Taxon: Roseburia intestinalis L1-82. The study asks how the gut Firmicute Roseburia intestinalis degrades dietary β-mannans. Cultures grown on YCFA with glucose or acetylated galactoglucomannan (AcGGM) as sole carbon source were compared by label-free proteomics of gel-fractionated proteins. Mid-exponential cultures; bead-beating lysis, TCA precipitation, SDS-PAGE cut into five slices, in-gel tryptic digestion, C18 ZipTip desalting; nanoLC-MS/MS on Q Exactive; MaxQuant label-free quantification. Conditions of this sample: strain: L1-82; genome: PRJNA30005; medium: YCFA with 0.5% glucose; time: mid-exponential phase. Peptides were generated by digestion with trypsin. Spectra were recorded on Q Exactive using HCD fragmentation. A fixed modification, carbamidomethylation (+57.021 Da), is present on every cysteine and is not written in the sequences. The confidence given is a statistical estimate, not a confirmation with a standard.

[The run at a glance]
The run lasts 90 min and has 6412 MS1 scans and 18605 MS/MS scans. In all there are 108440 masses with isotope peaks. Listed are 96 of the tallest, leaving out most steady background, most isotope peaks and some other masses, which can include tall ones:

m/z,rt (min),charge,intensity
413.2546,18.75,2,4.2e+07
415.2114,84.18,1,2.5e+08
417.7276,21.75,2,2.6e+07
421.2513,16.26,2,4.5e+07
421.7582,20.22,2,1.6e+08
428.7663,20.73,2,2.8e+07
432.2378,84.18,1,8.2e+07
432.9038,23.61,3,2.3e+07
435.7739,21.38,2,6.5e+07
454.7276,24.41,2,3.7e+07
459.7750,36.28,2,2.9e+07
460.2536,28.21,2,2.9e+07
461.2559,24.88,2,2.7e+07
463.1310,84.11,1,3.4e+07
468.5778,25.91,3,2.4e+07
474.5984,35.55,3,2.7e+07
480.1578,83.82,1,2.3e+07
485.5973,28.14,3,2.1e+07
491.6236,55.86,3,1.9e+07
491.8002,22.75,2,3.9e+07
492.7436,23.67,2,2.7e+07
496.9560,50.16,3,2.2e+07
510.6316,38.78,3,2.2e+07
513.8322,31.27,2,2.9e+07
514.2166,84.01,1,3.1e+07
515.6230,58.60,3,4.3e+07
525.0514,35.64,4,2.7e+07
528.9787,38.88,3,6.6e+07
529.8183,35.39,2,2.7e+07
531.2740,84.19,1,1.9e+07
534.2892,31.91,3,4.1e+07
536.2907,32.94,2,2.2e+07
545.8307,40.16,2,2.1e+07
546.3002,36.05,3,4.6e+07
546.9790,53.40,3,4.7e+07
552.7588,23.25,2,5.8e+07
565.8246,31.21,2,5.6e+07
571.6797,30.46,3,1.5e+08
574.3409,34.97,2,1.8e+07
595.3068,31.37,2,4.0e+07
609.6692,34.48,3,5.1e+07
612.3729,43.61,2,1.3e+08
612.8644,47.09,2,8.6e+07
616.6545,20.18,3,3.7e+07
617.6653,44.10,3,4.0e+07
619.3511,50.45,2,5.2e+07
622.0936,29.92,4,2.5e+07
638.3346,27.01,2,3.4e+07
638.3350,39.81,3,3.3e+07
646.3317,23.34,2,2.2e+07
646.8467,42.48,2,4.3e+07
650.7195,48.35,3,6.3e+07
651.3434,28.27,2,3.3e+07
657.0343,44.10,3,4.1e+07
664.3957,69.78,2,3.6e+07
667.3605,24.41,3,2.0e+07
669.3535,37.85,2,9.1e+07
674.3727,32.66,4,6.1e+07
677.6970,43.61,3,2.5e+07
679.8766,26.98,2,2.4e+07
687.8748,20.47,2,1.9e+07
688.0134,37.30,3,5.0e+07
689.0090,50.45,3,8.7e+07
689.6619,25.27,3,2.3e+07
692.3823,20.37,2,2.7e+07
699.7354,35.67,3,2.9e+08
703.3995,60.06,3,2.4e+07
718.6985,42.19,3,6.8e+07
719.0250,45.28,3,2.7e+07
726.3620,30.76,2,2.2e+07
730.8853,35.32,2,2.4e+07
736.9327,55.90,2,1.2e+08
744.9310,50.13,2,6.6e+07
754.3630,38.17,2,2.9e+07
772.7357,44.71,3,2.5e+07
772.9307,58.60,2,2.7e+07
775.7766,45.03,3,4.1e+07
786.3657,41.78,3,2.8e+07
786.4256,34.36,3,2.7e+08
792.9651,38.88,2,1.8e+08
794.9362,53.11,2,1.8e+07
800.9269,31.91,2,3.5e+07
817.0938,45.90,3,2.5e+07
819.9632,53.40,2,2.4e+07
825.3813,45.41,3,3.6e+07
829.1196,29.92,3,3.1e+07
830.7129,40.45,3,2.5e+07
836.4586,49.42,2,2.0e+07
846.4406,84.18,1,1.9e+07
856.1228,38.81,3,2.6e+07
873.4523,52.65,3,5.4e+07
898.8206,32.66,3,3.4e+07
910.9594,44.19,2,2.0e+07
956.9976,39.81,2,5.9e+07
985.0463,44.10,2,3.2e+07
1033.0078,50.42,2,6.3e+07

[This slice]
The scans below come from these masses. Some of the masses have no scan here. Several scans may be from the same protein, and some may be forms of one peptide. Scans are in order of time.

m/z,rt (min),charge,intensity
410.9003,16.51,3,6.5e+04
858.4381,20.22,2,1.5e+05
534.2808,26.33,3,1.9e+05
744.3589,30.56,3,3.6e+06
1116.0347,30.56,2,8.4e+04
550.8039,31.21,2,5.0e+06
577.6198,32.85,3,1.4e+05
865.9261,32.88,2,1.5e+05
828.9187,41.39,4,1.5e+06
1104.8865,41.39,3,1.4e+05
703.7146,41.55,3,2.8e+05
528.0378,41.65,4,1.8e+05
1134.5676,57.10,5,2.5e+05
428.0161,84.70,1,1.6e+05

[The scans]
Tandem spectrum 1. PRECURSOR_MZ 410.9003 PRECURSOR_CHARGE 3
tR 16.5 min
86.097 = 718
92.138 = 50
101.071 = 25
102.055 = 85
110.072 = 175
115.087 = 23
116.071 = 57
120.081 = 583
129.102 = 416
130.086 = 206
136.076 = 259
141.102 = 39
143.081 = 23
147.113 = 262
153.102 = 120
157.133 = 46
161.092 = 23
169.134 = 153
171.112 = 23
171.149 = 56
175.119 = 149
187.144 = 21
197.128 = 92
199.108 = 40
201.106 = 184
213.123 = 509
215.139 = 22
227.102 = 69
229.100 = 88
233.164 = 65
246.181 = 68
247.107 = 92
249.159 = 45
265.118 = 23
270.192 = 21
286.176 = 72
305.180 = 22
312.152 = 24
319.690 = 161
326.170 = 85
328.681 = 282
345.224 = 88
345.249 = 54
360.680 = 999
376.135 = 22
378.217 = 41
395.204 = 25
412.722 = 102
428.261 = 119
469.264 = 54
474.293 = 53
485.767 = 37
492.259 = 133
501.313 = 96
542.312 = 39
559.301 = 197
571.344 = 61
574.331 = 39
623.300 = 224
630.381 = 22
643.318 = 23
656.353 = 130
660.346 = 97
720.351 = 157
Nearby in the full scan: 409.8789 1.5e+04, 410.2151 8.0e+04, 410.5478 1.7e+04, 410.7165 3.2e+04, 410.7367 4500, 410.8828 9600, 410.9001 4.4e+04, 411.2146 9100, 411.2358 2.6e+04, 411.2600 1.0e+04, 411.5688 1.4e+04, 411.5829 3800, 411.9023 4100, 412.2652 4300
Candidates:
* FLRENPEVVK | very high
Peak assignments:
  86.097 L/I immonium
  102.055 E immonium
  120.081 F immonium
  129.102 y1-H2O
  130.086 y1-NH3
  147.113 y1
  233.164 a2
  246.181 y2
  286.176 y5++
  326.170 int. PEV
  345.249 y3
  474.293 y4
  485.767 y8++
  542.312 y9++
  571.344 y5
  643.318 b5-NH3
  660.346 b5

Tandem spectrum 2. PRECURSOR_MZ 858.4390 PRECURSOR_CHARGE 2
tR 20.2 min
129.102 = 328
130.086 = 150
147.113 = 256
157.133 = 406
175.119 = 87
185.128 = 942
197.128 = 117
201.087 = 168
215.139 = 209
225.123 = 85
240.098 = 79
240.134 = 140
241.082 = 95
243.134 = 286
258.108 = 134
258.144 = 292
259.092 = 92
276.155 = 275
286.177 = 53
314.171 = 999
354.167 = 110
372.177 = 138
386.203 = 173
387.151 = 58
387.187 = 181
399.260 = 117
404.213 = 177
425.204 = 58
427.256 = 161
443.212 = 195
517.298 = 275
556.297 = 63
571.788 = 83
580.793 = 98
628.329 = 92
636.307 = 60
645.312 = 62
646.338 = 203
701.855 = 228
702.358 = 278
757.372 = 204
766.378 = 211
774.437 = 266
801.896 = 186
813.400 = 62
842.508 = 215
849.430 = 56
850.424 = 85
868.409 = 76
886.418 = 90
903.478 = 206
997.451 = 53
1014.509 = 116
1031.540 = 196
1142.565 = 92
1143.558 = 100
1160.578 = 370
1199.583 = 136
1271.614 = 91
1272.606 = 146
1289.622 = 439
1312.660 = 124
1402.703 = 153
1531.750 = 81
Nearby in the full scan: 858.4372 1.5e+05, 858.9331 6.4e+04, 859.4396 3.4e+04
Candidates:
* LAELEEQEKELQEK | very high
Peak assignments:
  129.102 y1-H2O
  130.086 y1-NH3
  147.113 y1
  157.133 a2
  185.128 b2
  201.087 int. AE
  215.139 int. EL-CO
  225.123 int. EL-H2O
  240.098 int. EQ-H2O
  241.082 int. EE-H2O
  243.134 int. EL
  258.108 int. EQ
  258.144 y2-H2O
  259.092 int. EE
  276.155 y2
  286.177 a3
  314.171 b3
  354.167 int. ELE-H2O
  372.177 int. ELE
  386.203 y3-H2O
  387.151 int. EEQ
  387.187 y3-NH3
  399.260 a4
  404.213 y3
  427.256 b4
  443.212 int. AELE
  517.298 y4
  556.297 b5
  571.788 y9-H2O++
  580.793 y9++
  628.329 y5-H2O
  636.307 y10-H2O++
  645.312 y10++
  646.338 y5
  701.855 y11++
  702.358 y11++ isotope
  757.372 y12-H2O++
  766.378 y12++
  774.437 y6
  801.896 y13++
  813.400 b7
  849.430 parent-H2O++
  903.478 y7
  1014.509 y8-NH3
  1031.540 y8
  1142.565 y9-H2O
  1143.558 y9-NH3
  1160.578 y9
  1199.583 b10
  1271.614 y10-H2O
  1289.622 y10
  1312.660 b11
  1402.703 y11
  1531.750 y12

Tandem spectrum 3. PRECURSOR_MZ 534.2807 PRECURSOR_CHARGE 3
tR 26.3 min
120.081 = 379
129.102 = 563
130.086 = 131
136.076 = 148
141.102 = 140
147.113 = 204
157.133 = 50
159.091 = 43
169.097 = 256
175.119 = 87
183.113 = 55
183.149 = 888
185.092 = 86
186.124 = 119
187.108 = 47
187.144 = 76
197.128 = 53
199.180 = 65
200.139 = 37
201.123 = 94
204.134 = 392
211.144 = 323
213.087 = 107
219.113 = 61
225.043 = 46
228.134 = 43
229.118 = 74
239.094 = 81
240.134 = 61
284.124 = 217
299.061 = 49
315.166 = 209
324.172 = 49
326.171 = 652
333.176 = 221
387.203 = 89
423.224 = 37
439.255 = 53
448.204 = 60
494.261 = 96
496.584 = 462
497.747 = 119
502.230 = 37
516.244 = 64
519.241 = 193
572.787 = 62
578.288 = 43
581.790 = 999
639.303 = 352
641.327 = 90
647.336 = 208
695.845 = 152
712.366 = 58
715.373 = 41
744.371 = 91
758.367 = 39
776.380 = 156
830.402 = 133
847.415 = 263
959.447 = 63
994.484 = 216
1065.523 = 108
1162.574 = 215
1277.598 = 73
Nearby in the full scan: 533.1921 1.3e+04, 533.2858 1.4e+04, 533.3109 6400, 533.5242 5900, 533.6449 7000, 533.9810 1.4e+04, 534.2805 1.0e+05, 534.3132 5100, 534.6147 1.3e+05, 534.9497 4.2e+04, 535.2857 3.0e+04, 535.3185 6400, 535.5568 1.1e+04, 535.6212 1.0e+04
Candidates:
* IPLDPAFAEKADEGK | very high
Peak assignments:
  120.081 F immonium
  129.102 y1-H2O
  130.086 y1-NH3
  141.102 int. PA-CO
  147.113 y1
  169.097 int. PA
  183.149 a2
  185.092 int. DP-CO
  186.124 y2-H2O
  187.108 y2-NH3
  200.139 int. KA
  201.123 int. LD-CO
  204.134 y2
  211.144 b2
  213.087 int. DP
  219.113 int. AF
  229.118 int. LD
  284.124 int. DPA
  315.166 y3-H2O
  324.172 y6++
  326.171 int. PLD
  333.176 y3
  387.203 int. PAFA
  423.224 int. PLDP
  439.255 b4
  448.204 y4
  494.261 int. PLDPA
  496.584 y14+++
  497.747 y9++
  516.244 int. PAFAE
  519.241 y5
  572.787 y11-H2O++
  581.790 y11++
  639.303 y12++
  641.327 int. PLDPAF
  647.336 y6
  695.845 y13++
  744.371 y14++
  758.367 y7-H2O
  776.380 y7
  847.415 y8
  994.484 y9
  1065.523 y10
  1162.574 y11
  1277.598 y12

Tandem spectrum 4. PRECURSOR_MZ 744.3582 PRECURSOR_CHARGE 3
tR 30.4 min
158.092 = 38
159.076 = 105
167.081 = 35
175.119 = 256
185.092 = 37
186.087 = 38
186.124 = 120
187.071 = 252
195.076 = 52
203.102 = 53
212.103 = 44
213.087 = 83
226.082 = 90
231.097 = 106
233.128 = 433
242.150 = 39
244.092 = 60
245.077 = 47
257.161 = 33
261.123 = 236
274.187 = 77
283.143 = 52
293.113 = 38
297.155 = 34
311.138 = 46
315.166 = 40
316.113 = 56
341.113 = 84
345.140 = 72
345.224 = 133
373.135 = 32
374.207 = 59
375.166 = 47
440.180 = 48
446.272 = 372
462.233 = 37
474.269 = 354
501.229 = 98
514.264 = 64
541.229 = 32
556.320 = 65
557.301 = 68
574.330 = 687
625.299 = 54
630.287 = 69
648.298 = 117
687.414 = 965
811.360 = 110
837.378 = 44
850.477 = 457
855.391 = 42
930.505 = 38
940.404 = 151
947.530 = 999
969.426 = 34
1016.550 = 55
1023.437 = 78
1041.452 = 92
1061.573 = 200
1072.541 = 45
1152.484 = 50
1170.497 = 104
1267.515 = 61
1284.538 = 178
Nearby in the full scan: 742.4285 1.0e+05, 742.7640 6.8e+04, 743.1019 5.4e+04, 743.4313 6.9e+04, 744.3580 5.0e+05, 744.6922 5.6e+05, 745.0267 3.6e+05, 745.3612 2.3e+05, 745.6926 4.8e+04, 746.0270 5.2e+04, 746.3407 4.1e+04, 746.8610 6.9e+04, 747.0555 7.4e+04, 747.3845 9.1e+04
Candidates:
* ADEGKFYETENPYLQTAVR | very high
Peak assignments:
  158.092 y1-NH3
  159.076 a2
  175.119 y1
  186.124 int. GK
  187.071 b2
  203.102 int. ET-CO
  212.103 int. NP
  213.087 int. ET-H2O
  226.082 int. EN-H2O
  231.097 int. ET
  233.128 int. PY-CO
  242.150 int. LQ
  244.092 int. EN
  245.077 int. DE
  257.161 y2-NH3
  261.123 int. PY
  274.187 y2
  283.143 int. FY-CO
  293.113 int. YE
  297.155 int. EGK-H2O
  311.138 int. FY
  315.166 int. EGK
  316.113 b3
  345.140 a4
  345.224 y3
  373.135 b4
  374.207 int. PYL
  375.166 int. NPY
  440.180 int. FYE
  446.272 y4
  462.233 int. EGKF
  474.269 y8++
  501.229 b5
  541.229 int. FYET
  556.320 y5-H2O
  557.301 y5-NH3
  574.330 y5
  630.287 b6-H2O
  648.298 b6
  687.414 y6
  811.360 b7
  850.477 y7
  930.505 y8-NH3
  940.404 b8
  947.530 y8
  1023.437 b9-H2O
  1041.452 b9
  1061.573 y9
  1152.484 b10-H2O
  1170.497 b10
  1267.515 b11-NH3
  1284.538 b11

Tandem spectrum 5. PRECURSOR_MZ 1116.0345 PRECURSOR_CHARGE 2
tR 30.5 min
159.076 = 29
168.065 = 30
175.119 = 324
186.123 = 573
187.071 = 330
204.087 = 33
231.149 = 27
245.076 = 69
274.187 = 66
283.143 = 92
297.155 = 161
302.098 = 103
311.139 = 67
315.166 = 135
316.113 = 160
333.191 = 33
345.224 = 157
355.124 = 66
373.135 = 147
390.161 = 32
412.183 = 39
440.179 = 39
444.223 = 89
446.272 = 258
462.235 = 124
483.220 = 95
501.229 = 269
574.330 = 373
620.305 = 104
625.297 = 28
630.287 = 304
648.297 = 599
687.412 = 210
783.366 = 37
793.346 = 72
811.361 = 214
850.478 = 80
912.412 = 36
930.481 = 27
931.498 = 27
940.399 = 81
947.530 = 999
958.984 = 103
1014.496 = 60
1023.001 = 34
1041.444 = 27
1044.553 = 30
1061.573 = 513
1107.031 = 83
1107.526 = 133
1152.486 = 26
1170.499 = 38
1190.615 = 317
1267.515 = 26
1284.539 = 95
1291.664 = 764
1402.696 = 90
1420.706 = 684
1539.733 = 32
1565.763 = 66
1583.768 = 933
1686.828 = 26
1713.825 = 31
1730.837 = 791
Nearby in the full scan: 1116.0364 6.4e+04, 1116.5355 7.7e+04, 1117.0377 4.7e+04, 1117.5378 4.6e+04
The same neutral mass as scan 4, in a different charge state and at about the same time. Shared peaks include that scan's y2, y3, y4, y5, y6, y7, y8 and y9.
Candidates:
* ADEGKFYETENPYLQTAVR | very high
Peak assignments:
  159.076 a2
  175.119 y1
  186.123 int. GK
  187.071 b2
  245.076 int. DE
  274.187 y2
  283.143 int. FY-CO
  297.155 int. EGK-H2O
  302.098 int. DEG
  311.139 int. FY
  315.166 int. EGK
  316.113 b3
  333.191 int. GKF
  345.224 y3
  355.124 b4-H2O
  373.135 b4
  440.179 int. FYE
  446.272 y4
  462.235 int. EGKF
  483.220 b5-H2O
  501.229 b5
  574.330 y5
  620.305 a6
  630.287 b6-H2O
  648.297 b6
  687.412 y6
  783.366 a7
  793.346 b7-H2O
  811.361 b7
  850.478 y7
  912.412 a8
  940.399 b8
  947.530 y8
  1014.496 y17-NH3++
  1023.001 y17++
  1041.444 b9
  1044.553 y9-NH3
  1061.573 y9
  1107.031 parent-H2O++
  1107.526 parent-NH3++
  1152.486 b10-H2O
  1170.499 b10
  1190.615 y10
  1267.515 b11-NH3
  1284.539 b11
  1291.664 y11
  1402.696 y12-H2O
  1420.706 y12
  1565.763 y13-H2O
  1583.768 y13
  1713.825 y14-NH3
  1730.837 y14

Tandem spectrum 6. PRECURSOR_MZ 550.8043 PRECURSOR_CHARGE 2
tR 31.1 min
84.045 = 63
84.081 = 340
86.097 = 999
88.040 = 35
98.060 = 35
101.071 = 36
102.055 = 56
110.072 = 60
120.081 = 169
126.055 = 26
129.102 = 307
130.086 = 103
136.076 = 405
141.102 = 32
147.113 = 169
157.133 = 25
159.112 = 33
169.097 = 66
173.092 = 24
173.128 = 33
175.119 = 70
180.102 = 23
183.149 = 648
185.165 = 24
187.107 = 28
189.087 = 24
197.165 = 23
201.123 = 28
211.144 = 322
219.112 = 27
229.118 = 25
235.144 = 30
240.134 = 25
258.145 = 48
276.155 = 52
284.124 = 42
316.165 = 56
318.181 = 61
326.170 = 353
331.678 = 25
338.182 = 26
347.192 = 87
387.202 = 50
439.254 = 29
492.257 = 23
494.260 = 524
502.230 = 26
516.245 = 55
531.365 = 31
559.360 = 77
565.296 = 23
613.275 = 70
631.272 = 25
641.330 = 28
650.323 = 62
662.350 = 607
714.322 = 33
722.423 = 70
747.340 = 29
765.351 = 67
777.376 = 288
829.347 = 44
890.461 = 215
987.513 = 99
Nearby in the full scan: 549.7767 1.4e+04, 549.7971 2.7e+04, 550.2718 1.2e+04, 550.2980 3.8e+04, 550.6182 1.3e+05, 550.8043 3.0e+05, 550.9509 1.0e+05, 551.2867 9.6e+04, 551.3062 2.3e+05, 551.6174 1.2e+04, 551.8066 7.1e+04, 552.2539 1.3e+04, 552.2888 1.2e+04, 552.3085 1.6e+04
Against scan 3, the neutral mass is about 500.23 Da lighter. Recurring here: scan 3's b2, b4 and y1. Shifted by that mass: scan 3's y7 to 276.155 (y2 here), y8 to 347.192 (y3 here), y9 to 494.260 (y4 here), y10 to 565.296 (y5 here), y11 to 662.350 (y6 here).
Candidates:
* IPLDPAFAEK | very high
Peak assignments:
  84.045 E-H2O immonium
  84.081 K-NH3 immonium
  86.097 L/I immonium
  88.040 D immonium
  102.055 E immonium
  120.081 F immonium
  129.102 y1-H2O
  130.086 y1-NH3
  141.102 int. PA-CO
  147.113 y1
  169.097 int. PA
  183.149 a2
  201.123 int. LD-CO
  211.144 b2
  219.112 int. AF
  229.118 int. LD
  258.145 y2-H2O
  276.155 y2
  284.124 int. DPA
  316.165 int. PAF
  326.170 int. PLD
  331.678 y6++
  347.192 y3
  387.202 int. PAFA
  439.254 b4
  494.260 y4
  516.245 int. PAFAE
  565.296 y5
  641.330 int. PLDPAF
  662.350 y6
  777.376 y7
  890.461 y8
  987.513 y9
Further peaks fit a co-eluting peptide: KLGFIYVDTGAM[Oxidation]YR, charge 3, m/z 550.62; its peaks: y1 175.119, y2 338.182, b5 559.360, y5 613.275, y6 714.322, b6 722.423, y7 829.347

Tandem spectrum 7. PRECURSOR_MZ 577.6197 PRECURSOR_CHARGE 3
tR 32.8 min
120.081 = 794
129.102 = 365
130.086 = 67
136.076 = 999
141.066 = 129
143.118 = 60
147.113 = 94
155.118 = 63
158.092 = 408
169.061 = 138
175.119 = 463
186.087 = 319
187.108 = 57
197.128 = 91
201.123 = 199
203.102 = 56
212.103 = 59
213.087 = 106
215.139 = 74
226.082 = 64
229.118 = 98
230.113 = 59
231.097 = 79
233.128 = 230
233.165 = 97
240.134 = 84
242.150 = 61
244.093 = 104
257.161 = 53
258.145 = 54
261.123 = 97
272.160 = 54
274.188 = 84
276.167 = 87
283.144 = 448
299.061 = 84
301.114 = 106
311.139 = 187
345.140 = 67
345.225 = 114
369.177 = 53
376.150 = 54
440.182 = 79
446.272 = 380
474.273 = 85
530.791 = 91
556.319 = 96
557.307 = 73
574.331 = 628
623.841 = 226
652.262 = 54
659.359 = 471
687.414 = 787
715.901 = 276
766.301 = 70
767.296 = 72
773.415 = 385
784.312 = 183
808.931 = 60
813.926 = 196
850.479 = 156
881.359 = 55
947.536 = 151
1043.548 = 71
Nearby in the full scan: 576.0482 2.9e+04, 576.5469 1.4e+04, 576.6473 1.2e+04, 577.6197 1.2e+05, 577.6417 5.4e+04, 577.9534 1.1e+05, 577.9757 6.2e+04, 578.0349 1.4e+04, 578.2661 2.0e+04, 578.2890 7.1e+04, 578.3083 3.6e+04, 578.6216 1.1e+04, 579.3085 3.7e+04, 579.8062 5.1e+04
Against scan 4, this peptide measures about 500.22 Da lighter. The peaks in common include that scan's y2, y3, y4, y5, y6, y7, y8 and y8++. Shifted by that mass: that scan's b7 to 311.139 (b2 here), b8 to 440.182 (b3 here), b11 to 784.312 (b6 here).
Candidates:
* FYETENPYLQTAVR | very high
Peak assignments:
  120.081 F immonium
  136.076 Y immonium
  158.092 y1-NH3
  175.119 y1
  203.102 int. ET-CO
  212.103 int. NP
  213.087 int. ET-H2O
  226.082 int. EN-H2O
  230.113 int. QT
  231.097 int. ET
  233.128 int. PY-CO
  242.150 int. LQ
  244.093 int. EN
  257.161 y2-NH3
  261.123 int. PY
  272.160 int. TAV
  274.188 y2
  283.144 a2
  311.139 b2
  345.140 int. TEN
  345.225 y3
  440.182 b3
  446.272 y4
  474.273 y8++
  556.319 y5-H2O
  557.307 y5-NH3
  574.331 y5
  652.262 b5-H2O
  687.414 y6
  766.301 b6-H2O
  767.296 b6-NH3
  784.312 b6
  850.479 y7
  947.536 y8

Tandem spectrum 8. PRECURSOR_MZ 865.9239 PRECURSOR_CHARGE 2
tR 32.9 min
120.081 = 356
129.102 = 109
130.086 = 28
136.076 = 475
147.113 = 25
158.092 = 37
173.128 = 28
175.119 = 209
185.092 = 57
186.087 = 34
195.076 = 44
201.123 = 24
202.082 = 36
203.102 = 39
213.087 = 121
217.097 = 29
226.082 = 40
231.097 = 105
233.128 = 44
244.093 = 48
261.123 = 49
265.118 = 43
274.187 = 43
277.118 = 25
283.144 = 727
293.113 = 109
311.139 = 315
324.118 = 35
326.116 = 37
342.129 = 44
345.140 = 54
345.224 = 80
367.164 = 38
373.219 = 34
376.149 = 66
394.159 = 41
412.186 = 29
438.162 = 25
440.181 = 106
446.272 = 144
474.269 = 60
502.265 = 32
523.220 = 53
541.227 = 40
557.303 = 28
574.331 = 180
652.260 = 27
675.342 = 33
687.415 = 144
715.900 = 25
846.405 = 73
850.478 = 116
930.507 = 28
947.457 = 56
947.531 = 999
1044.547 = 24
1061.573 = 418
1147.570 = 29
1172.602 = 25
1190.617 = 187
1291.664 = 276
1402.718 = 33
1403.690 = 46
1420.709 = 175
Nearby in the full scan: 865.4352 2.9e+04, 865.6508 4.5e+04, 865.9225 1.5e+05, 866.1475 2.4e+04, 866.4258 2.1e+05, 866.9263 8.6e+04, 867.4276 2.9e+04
The same neutral mass as scan 7, at another charge and at about the same time. Shared peaks include scan 7's y2, y3, y4, y5, y6, y7, y8 and y8++.
Candidates:
* FYETENPYLQTAVR | very high
Peak assignments:
  120.081 F immonium
  136.076 Y immonium
  158.092 y1-NH3
  175.119 y1
  203.102 int. ET-CO
  213.087 int. ET-H2O
  226.082 int. EN-H2O
  231.097 int. ET
  233.128 int. PY-CO
  244.093 int. EN
  261.123 int. PY
  265.118 int. YE-CO
  274.187 y2
  283.144 a2
  293.113 int. YE
  311.139 b2
  345.140 int. TEN
  345.224 y3
  376.149 int. YET-H2O
  394.159 int. YET
  412.186 a3
  440.181 b3
  446.272 y4
  474.269 y8++
  502.265 int. PYLQ
  523.220 b4-H2O
  541.227 b4
  557.303 y5-NH3
  574.331 y5
  652.260 b5-H2O
  687.415 y6
  850.478 y7
  930.507 y8-NH3
  947.531 y8
  1044.547 y9-NH3
  1061.573 y9
  1172.602 y10-H2O
  1190.617 y10
  1291.664 y11
  1403.690 y12-NH3
  1420.709 y12

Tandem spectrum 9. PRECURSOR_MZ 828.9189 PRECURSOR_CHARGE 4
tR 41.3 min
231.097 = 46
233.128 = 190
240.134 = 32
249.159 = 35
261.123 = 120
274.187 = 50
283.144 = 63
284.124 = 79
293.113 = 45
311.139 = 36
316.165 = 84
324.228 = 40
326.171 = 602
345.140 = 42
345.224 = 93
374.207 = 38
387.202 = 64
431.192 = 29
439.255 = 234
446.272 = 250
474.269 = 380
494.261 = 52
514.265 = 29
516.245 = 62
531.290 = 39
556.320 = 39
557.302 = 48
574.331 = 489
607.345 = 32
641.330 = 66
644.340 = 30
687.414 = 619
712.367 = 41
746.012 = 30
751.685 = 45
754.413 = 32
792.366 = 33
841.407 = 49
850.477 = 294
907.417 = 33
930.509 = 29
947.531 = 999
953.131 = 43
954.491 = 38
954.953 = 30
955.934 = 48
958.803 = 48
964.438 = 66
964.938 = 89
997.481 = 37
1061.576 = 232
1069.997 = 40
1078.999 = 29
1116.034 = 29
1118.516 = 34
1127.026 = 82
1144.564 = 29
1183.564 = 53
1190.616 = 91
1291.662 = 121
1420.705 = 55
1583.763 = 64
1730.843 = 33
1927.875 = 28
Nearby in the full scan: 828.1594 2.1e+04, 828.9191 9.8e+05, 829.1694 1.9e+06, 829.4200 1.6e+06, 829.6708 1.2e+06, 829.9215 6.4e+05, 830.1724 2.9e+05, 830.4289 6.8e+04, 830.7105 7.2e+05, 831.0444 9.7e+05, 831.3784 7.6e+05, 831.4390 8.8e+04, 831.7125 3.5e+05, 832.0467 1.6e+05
Against scan 5, the neutral mass is about 1081.59 Da heavier. Recurring here: that scan's y7, y8, y9, y10, y11, y12, y13 and y14.
Candidates:
* IPLDPAFAEKADEGKFYETENPYLQTAVR | very high
Peak assignments:
  231.097 int. ET
  233.128 int. PY-CO
  261.123 int. PY
  274.187 y2
  283.144 int. FY-CO
  284.124 int. DPA
  293.113 int. YE
  311.139 int. FY
  316.165 int. PAF
  324.228 b3
  326.171 int. PLD
  345.140 int. TEN
  345.224 y3
  374.207 int. PYL
  387.202 int. PAFA
  431.192 int. DPAF
  439.255 b4
  446.272 y4
  474.269 y8++
  494.261 int. PLDPA
  516.245 int. PAFAE
  531.290 y9++
  556.320 y5-H2O
  557.302 y5-NH3
  574.331 y5
  607.345 b6
  641.330 int. PLDPAF
  644.340 int. PAFAEK
  687.414 y6
  754.413 b7
  850.477 y7
  930.509 y8-NH3
  947.531 y8
  954.491 b9
  958.803 y25+++
  1061.576 y9
  1116.034 y19++
  1183.564 b21++
  1190.616 y10
  1291.662 y11
  1420.705 y12
  1583.763 y13
  1730.843 y14

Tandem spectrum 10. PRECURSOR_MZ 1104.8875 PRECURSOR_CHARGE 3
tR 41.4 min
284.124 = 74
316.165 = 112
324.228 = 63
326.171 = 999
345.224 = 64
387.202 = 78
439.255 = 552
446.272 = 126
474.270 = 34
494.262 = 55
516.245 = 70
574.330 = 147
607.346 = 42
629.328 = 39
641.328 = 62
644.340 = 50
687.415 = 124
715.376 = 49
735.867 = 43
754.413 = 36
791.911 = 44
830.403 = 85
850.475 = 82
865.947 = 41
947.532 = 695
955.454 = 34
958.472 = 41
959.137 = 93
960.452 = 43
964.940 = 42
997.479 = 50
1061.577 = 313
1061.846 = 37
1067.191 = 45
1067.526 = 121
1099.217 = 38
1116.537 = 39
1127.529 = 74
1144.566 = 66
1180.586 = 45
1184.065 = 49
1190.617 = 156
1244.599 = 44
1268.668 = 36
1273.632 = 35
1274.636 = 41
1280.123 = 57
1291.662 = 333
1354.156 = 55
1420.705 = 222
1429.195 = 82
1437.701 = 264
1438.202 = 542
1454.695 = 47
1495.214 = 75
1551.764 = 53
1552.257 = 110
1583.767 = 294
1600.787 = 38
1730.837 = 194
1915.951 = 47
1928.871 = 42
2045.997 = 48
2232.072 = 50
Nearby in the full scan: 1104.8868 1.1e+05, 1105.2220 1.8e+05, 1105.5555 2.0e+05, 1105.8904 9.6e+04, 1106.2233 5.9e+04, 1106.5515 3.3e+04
The same neutral mass as scan 9, at another charge and at about the same time. Recurring here: scan 9's y8, y8++, y9, y10, y11, y12, y13 and y14.
Candidates:
* IPLDPAFAEKADEGKFYETENPYLQTAVR | very high
Peak assignments:
  284.124 int. DPA
  316.165 int. PAF
  324.228 b3
  326.171 int. PLD
  345.224 y3
  387.202 int. PAFA
  439.255 b4
  446.272 y4
  474.270 y8++
  494.262 int. PLDPA
  516.245 int. PAFAE
  574.330 y5
  607.346 b6
  641.328 int. PLDPAF
  644.340 int. PAFAEK
  687.415 y6
  754.413 b7
  791.911 b15++
  850.475 y7
  947.532 y8
  958.472 y16++
  1061.577 y9
  1067.191 y28+++
  1067.526 y28+++ isotope
  1099.217 parent-NH3+++
  1190.617 y10
  1244.599 y21++
  1274.636 y11-NH3
  1280.123 y22++
  1291.662 y11
  1420.705 y12
  1429.195 y25-NH3++
  1437.701 y25++
  1438.202 y25++ isotope
  1495.214 y26++
  1551.764 y27++
  1552.257 y27++ isotope
  1583.767 y13
  1730.837 y14
  1915.951 y16

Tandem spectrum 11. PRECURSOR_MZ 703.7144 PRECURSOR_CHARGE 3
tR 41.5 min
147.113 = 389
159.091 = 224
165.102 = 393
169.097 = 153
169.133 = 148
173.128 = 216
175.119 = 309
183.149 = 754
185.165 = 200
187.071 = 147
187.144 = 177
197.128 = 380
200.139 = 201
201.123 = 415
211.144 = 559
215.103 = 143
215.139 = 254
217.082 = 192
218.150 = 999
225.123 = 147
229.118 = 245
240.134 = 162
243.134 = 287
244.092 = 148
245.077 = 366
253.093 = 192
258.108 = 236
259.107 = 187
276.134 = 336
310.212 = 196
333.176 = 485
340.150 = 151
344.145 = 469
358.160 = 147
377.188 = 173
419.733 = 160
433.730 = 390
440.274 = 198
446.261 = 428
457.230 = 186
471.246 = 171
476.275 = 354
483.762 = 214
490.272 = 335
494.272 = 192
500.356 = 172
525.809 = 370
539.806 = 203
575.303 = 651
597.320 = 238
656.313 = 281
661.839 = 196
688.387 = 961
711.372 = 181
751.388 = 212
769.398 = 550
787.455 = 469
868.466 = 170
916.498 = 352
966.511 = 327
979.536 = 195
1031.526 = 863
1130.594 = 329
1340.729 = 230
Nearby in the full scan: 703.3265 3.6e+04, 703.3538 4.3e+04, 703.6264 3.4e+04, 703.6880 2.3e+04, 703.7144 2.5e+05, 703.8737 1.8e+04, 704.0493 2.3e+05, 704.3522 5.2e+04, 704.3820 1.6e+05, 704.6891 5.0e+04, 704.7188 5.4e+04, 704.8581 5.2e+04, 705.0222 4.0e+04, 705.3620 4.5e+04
Candidates:
* FQDHKLPLVDEVIELDAK | very high
Peak assignments:
  147.113 y1
  183.149 int. LP-CO
  187.071 int. DA
  200.139 y2-H2O
  201.123 y2-NH3
  211.144 int. LP
  215.103 int. VD
  215.139 int. IE-CO
  217.082 int. DE-CO
  218.150 y2
  225.123 int. IE-H2O
  229.118 int. EV
  243.134 int. IE
  244.092 int. QD
  245.077 int. DE
  253.093 int. DH
  259.107 b2-NH3
  276.134 b2
  310.212 int. PLV
  333.176 y3
  340.150 int. ELD-H2O
  344.145 int. VDE
  358.160 int. ELD
  433.730 b7++
  446.261 y4
  457.230 int. LVDE
  471.246 int. EVIE
  490.272 b8++
  494.272 int. DHKL
  539.806 b9++
  575.303 y5
  597.320 b10++
  656.313 b5
  661.839 b11++
  688.387 y6
  711.372 b12++
  751.388 b6-H2O
  769.398 b6
  787.455 y7
  916.498 y8
  979.536 b8
  1031.526 y9
  1130.594 y10
  1340.729 y12

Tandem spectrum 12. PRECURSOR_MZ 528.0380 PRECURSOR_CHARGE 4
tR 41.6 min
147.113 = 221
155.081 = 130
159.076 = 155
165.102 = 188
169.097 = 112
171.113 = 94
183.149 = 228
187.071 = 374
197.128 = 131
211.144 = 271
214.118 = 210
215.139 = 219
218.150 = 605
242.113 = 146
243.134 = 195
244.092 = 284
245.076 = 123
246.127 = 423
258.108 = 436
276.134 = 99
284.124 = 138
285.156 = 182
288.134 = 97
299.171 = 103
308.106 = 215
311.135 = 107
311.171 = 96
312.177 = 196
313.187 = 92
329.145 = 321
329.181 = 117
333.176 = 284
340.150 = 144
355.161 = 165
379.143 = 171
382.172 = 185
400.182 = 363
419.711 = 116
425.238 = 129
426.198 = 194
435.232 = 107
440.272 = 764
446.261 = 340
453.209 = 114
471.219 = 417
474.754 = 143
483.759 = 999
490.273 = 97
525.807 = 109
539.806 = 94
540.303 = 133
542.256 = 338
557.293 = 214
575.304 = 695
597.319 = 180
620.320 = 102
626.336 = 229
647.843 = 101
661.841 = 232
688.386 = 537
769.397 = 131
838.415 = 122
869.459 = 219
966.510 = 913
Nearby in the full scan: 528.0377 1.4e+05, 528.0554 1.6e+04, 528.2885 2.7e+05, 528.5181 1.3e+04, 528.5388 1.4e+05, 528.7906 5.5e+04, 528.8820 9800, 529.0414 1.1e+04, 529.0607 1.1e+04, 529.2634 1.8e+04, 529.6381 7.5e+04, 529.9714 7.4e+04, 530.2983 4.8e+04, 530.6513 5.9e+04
Same neutral mass as scan 11, at another charge and at about the same time. Shared peaks include that scan's b10++, b11++, y1, y2, y3, y4, y5 and y6.
Candidates:
* FQDHKLPLVDEVIELDAK | very high
Peak assignments:
  147.113 y1
  218.150 y2
  276.134 b2
  333.176 y3
  425.238 int. PLVD
  446.261 y4
  490.273 b8++
  539.806 b9++
  557.293 y5-H2O
  575.304 y5
  597.319 b10++
  661.841 b11++
  688.386 y6
  769.397 b6

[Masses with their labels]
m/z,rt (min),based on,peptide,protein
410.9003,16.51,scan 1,FLRENPEVVK,serS
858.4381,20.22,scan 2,LAELEEQEKELQEK,serS
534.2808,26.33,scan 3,IPLDPAFAEKADEGK,apbC
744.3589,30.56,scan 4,ADEGKFYETENPYLQTAVR,apbC
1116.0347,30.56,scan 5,ADEGKFYETENPYLQTAVR,apbC
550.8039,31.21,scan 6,IPLDPAFAEK,apbC
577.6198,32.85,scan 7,FYETENPYLQTAVR,apbC
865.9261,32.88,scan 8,FYETENPYLQTAVR,apbC
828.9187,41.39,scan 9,IPLDPAFAEKADEGKFYETENPYLQTAVR,apbC
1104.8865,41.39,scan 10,IPLDPAFAEKADEGKFYETENPYLQTAVR,apbC
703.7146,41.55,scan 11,FQDHKLPLVDEVIELDAK,serS
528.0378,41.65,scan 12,FQDHKLPLVDEVIELDAK,serS
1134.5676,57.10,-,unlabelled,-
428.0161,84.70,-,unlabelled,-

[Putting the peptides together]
- Scans 1, 2, 11 and 12: 3 peptides of Serine--tRNA ligase (serS, C7G6M6). These scans cover residues 6-15, 22-39 and 87-100 of its 429 residues.
- Scans 3, 4, 5, 6, 7, 8, 9 and 10: 5 peptides of Iron-sulfur cluster carrier protein (apbC, A0AAQ2Z8T2). These scans cover residues 249-277 of its 286 residues.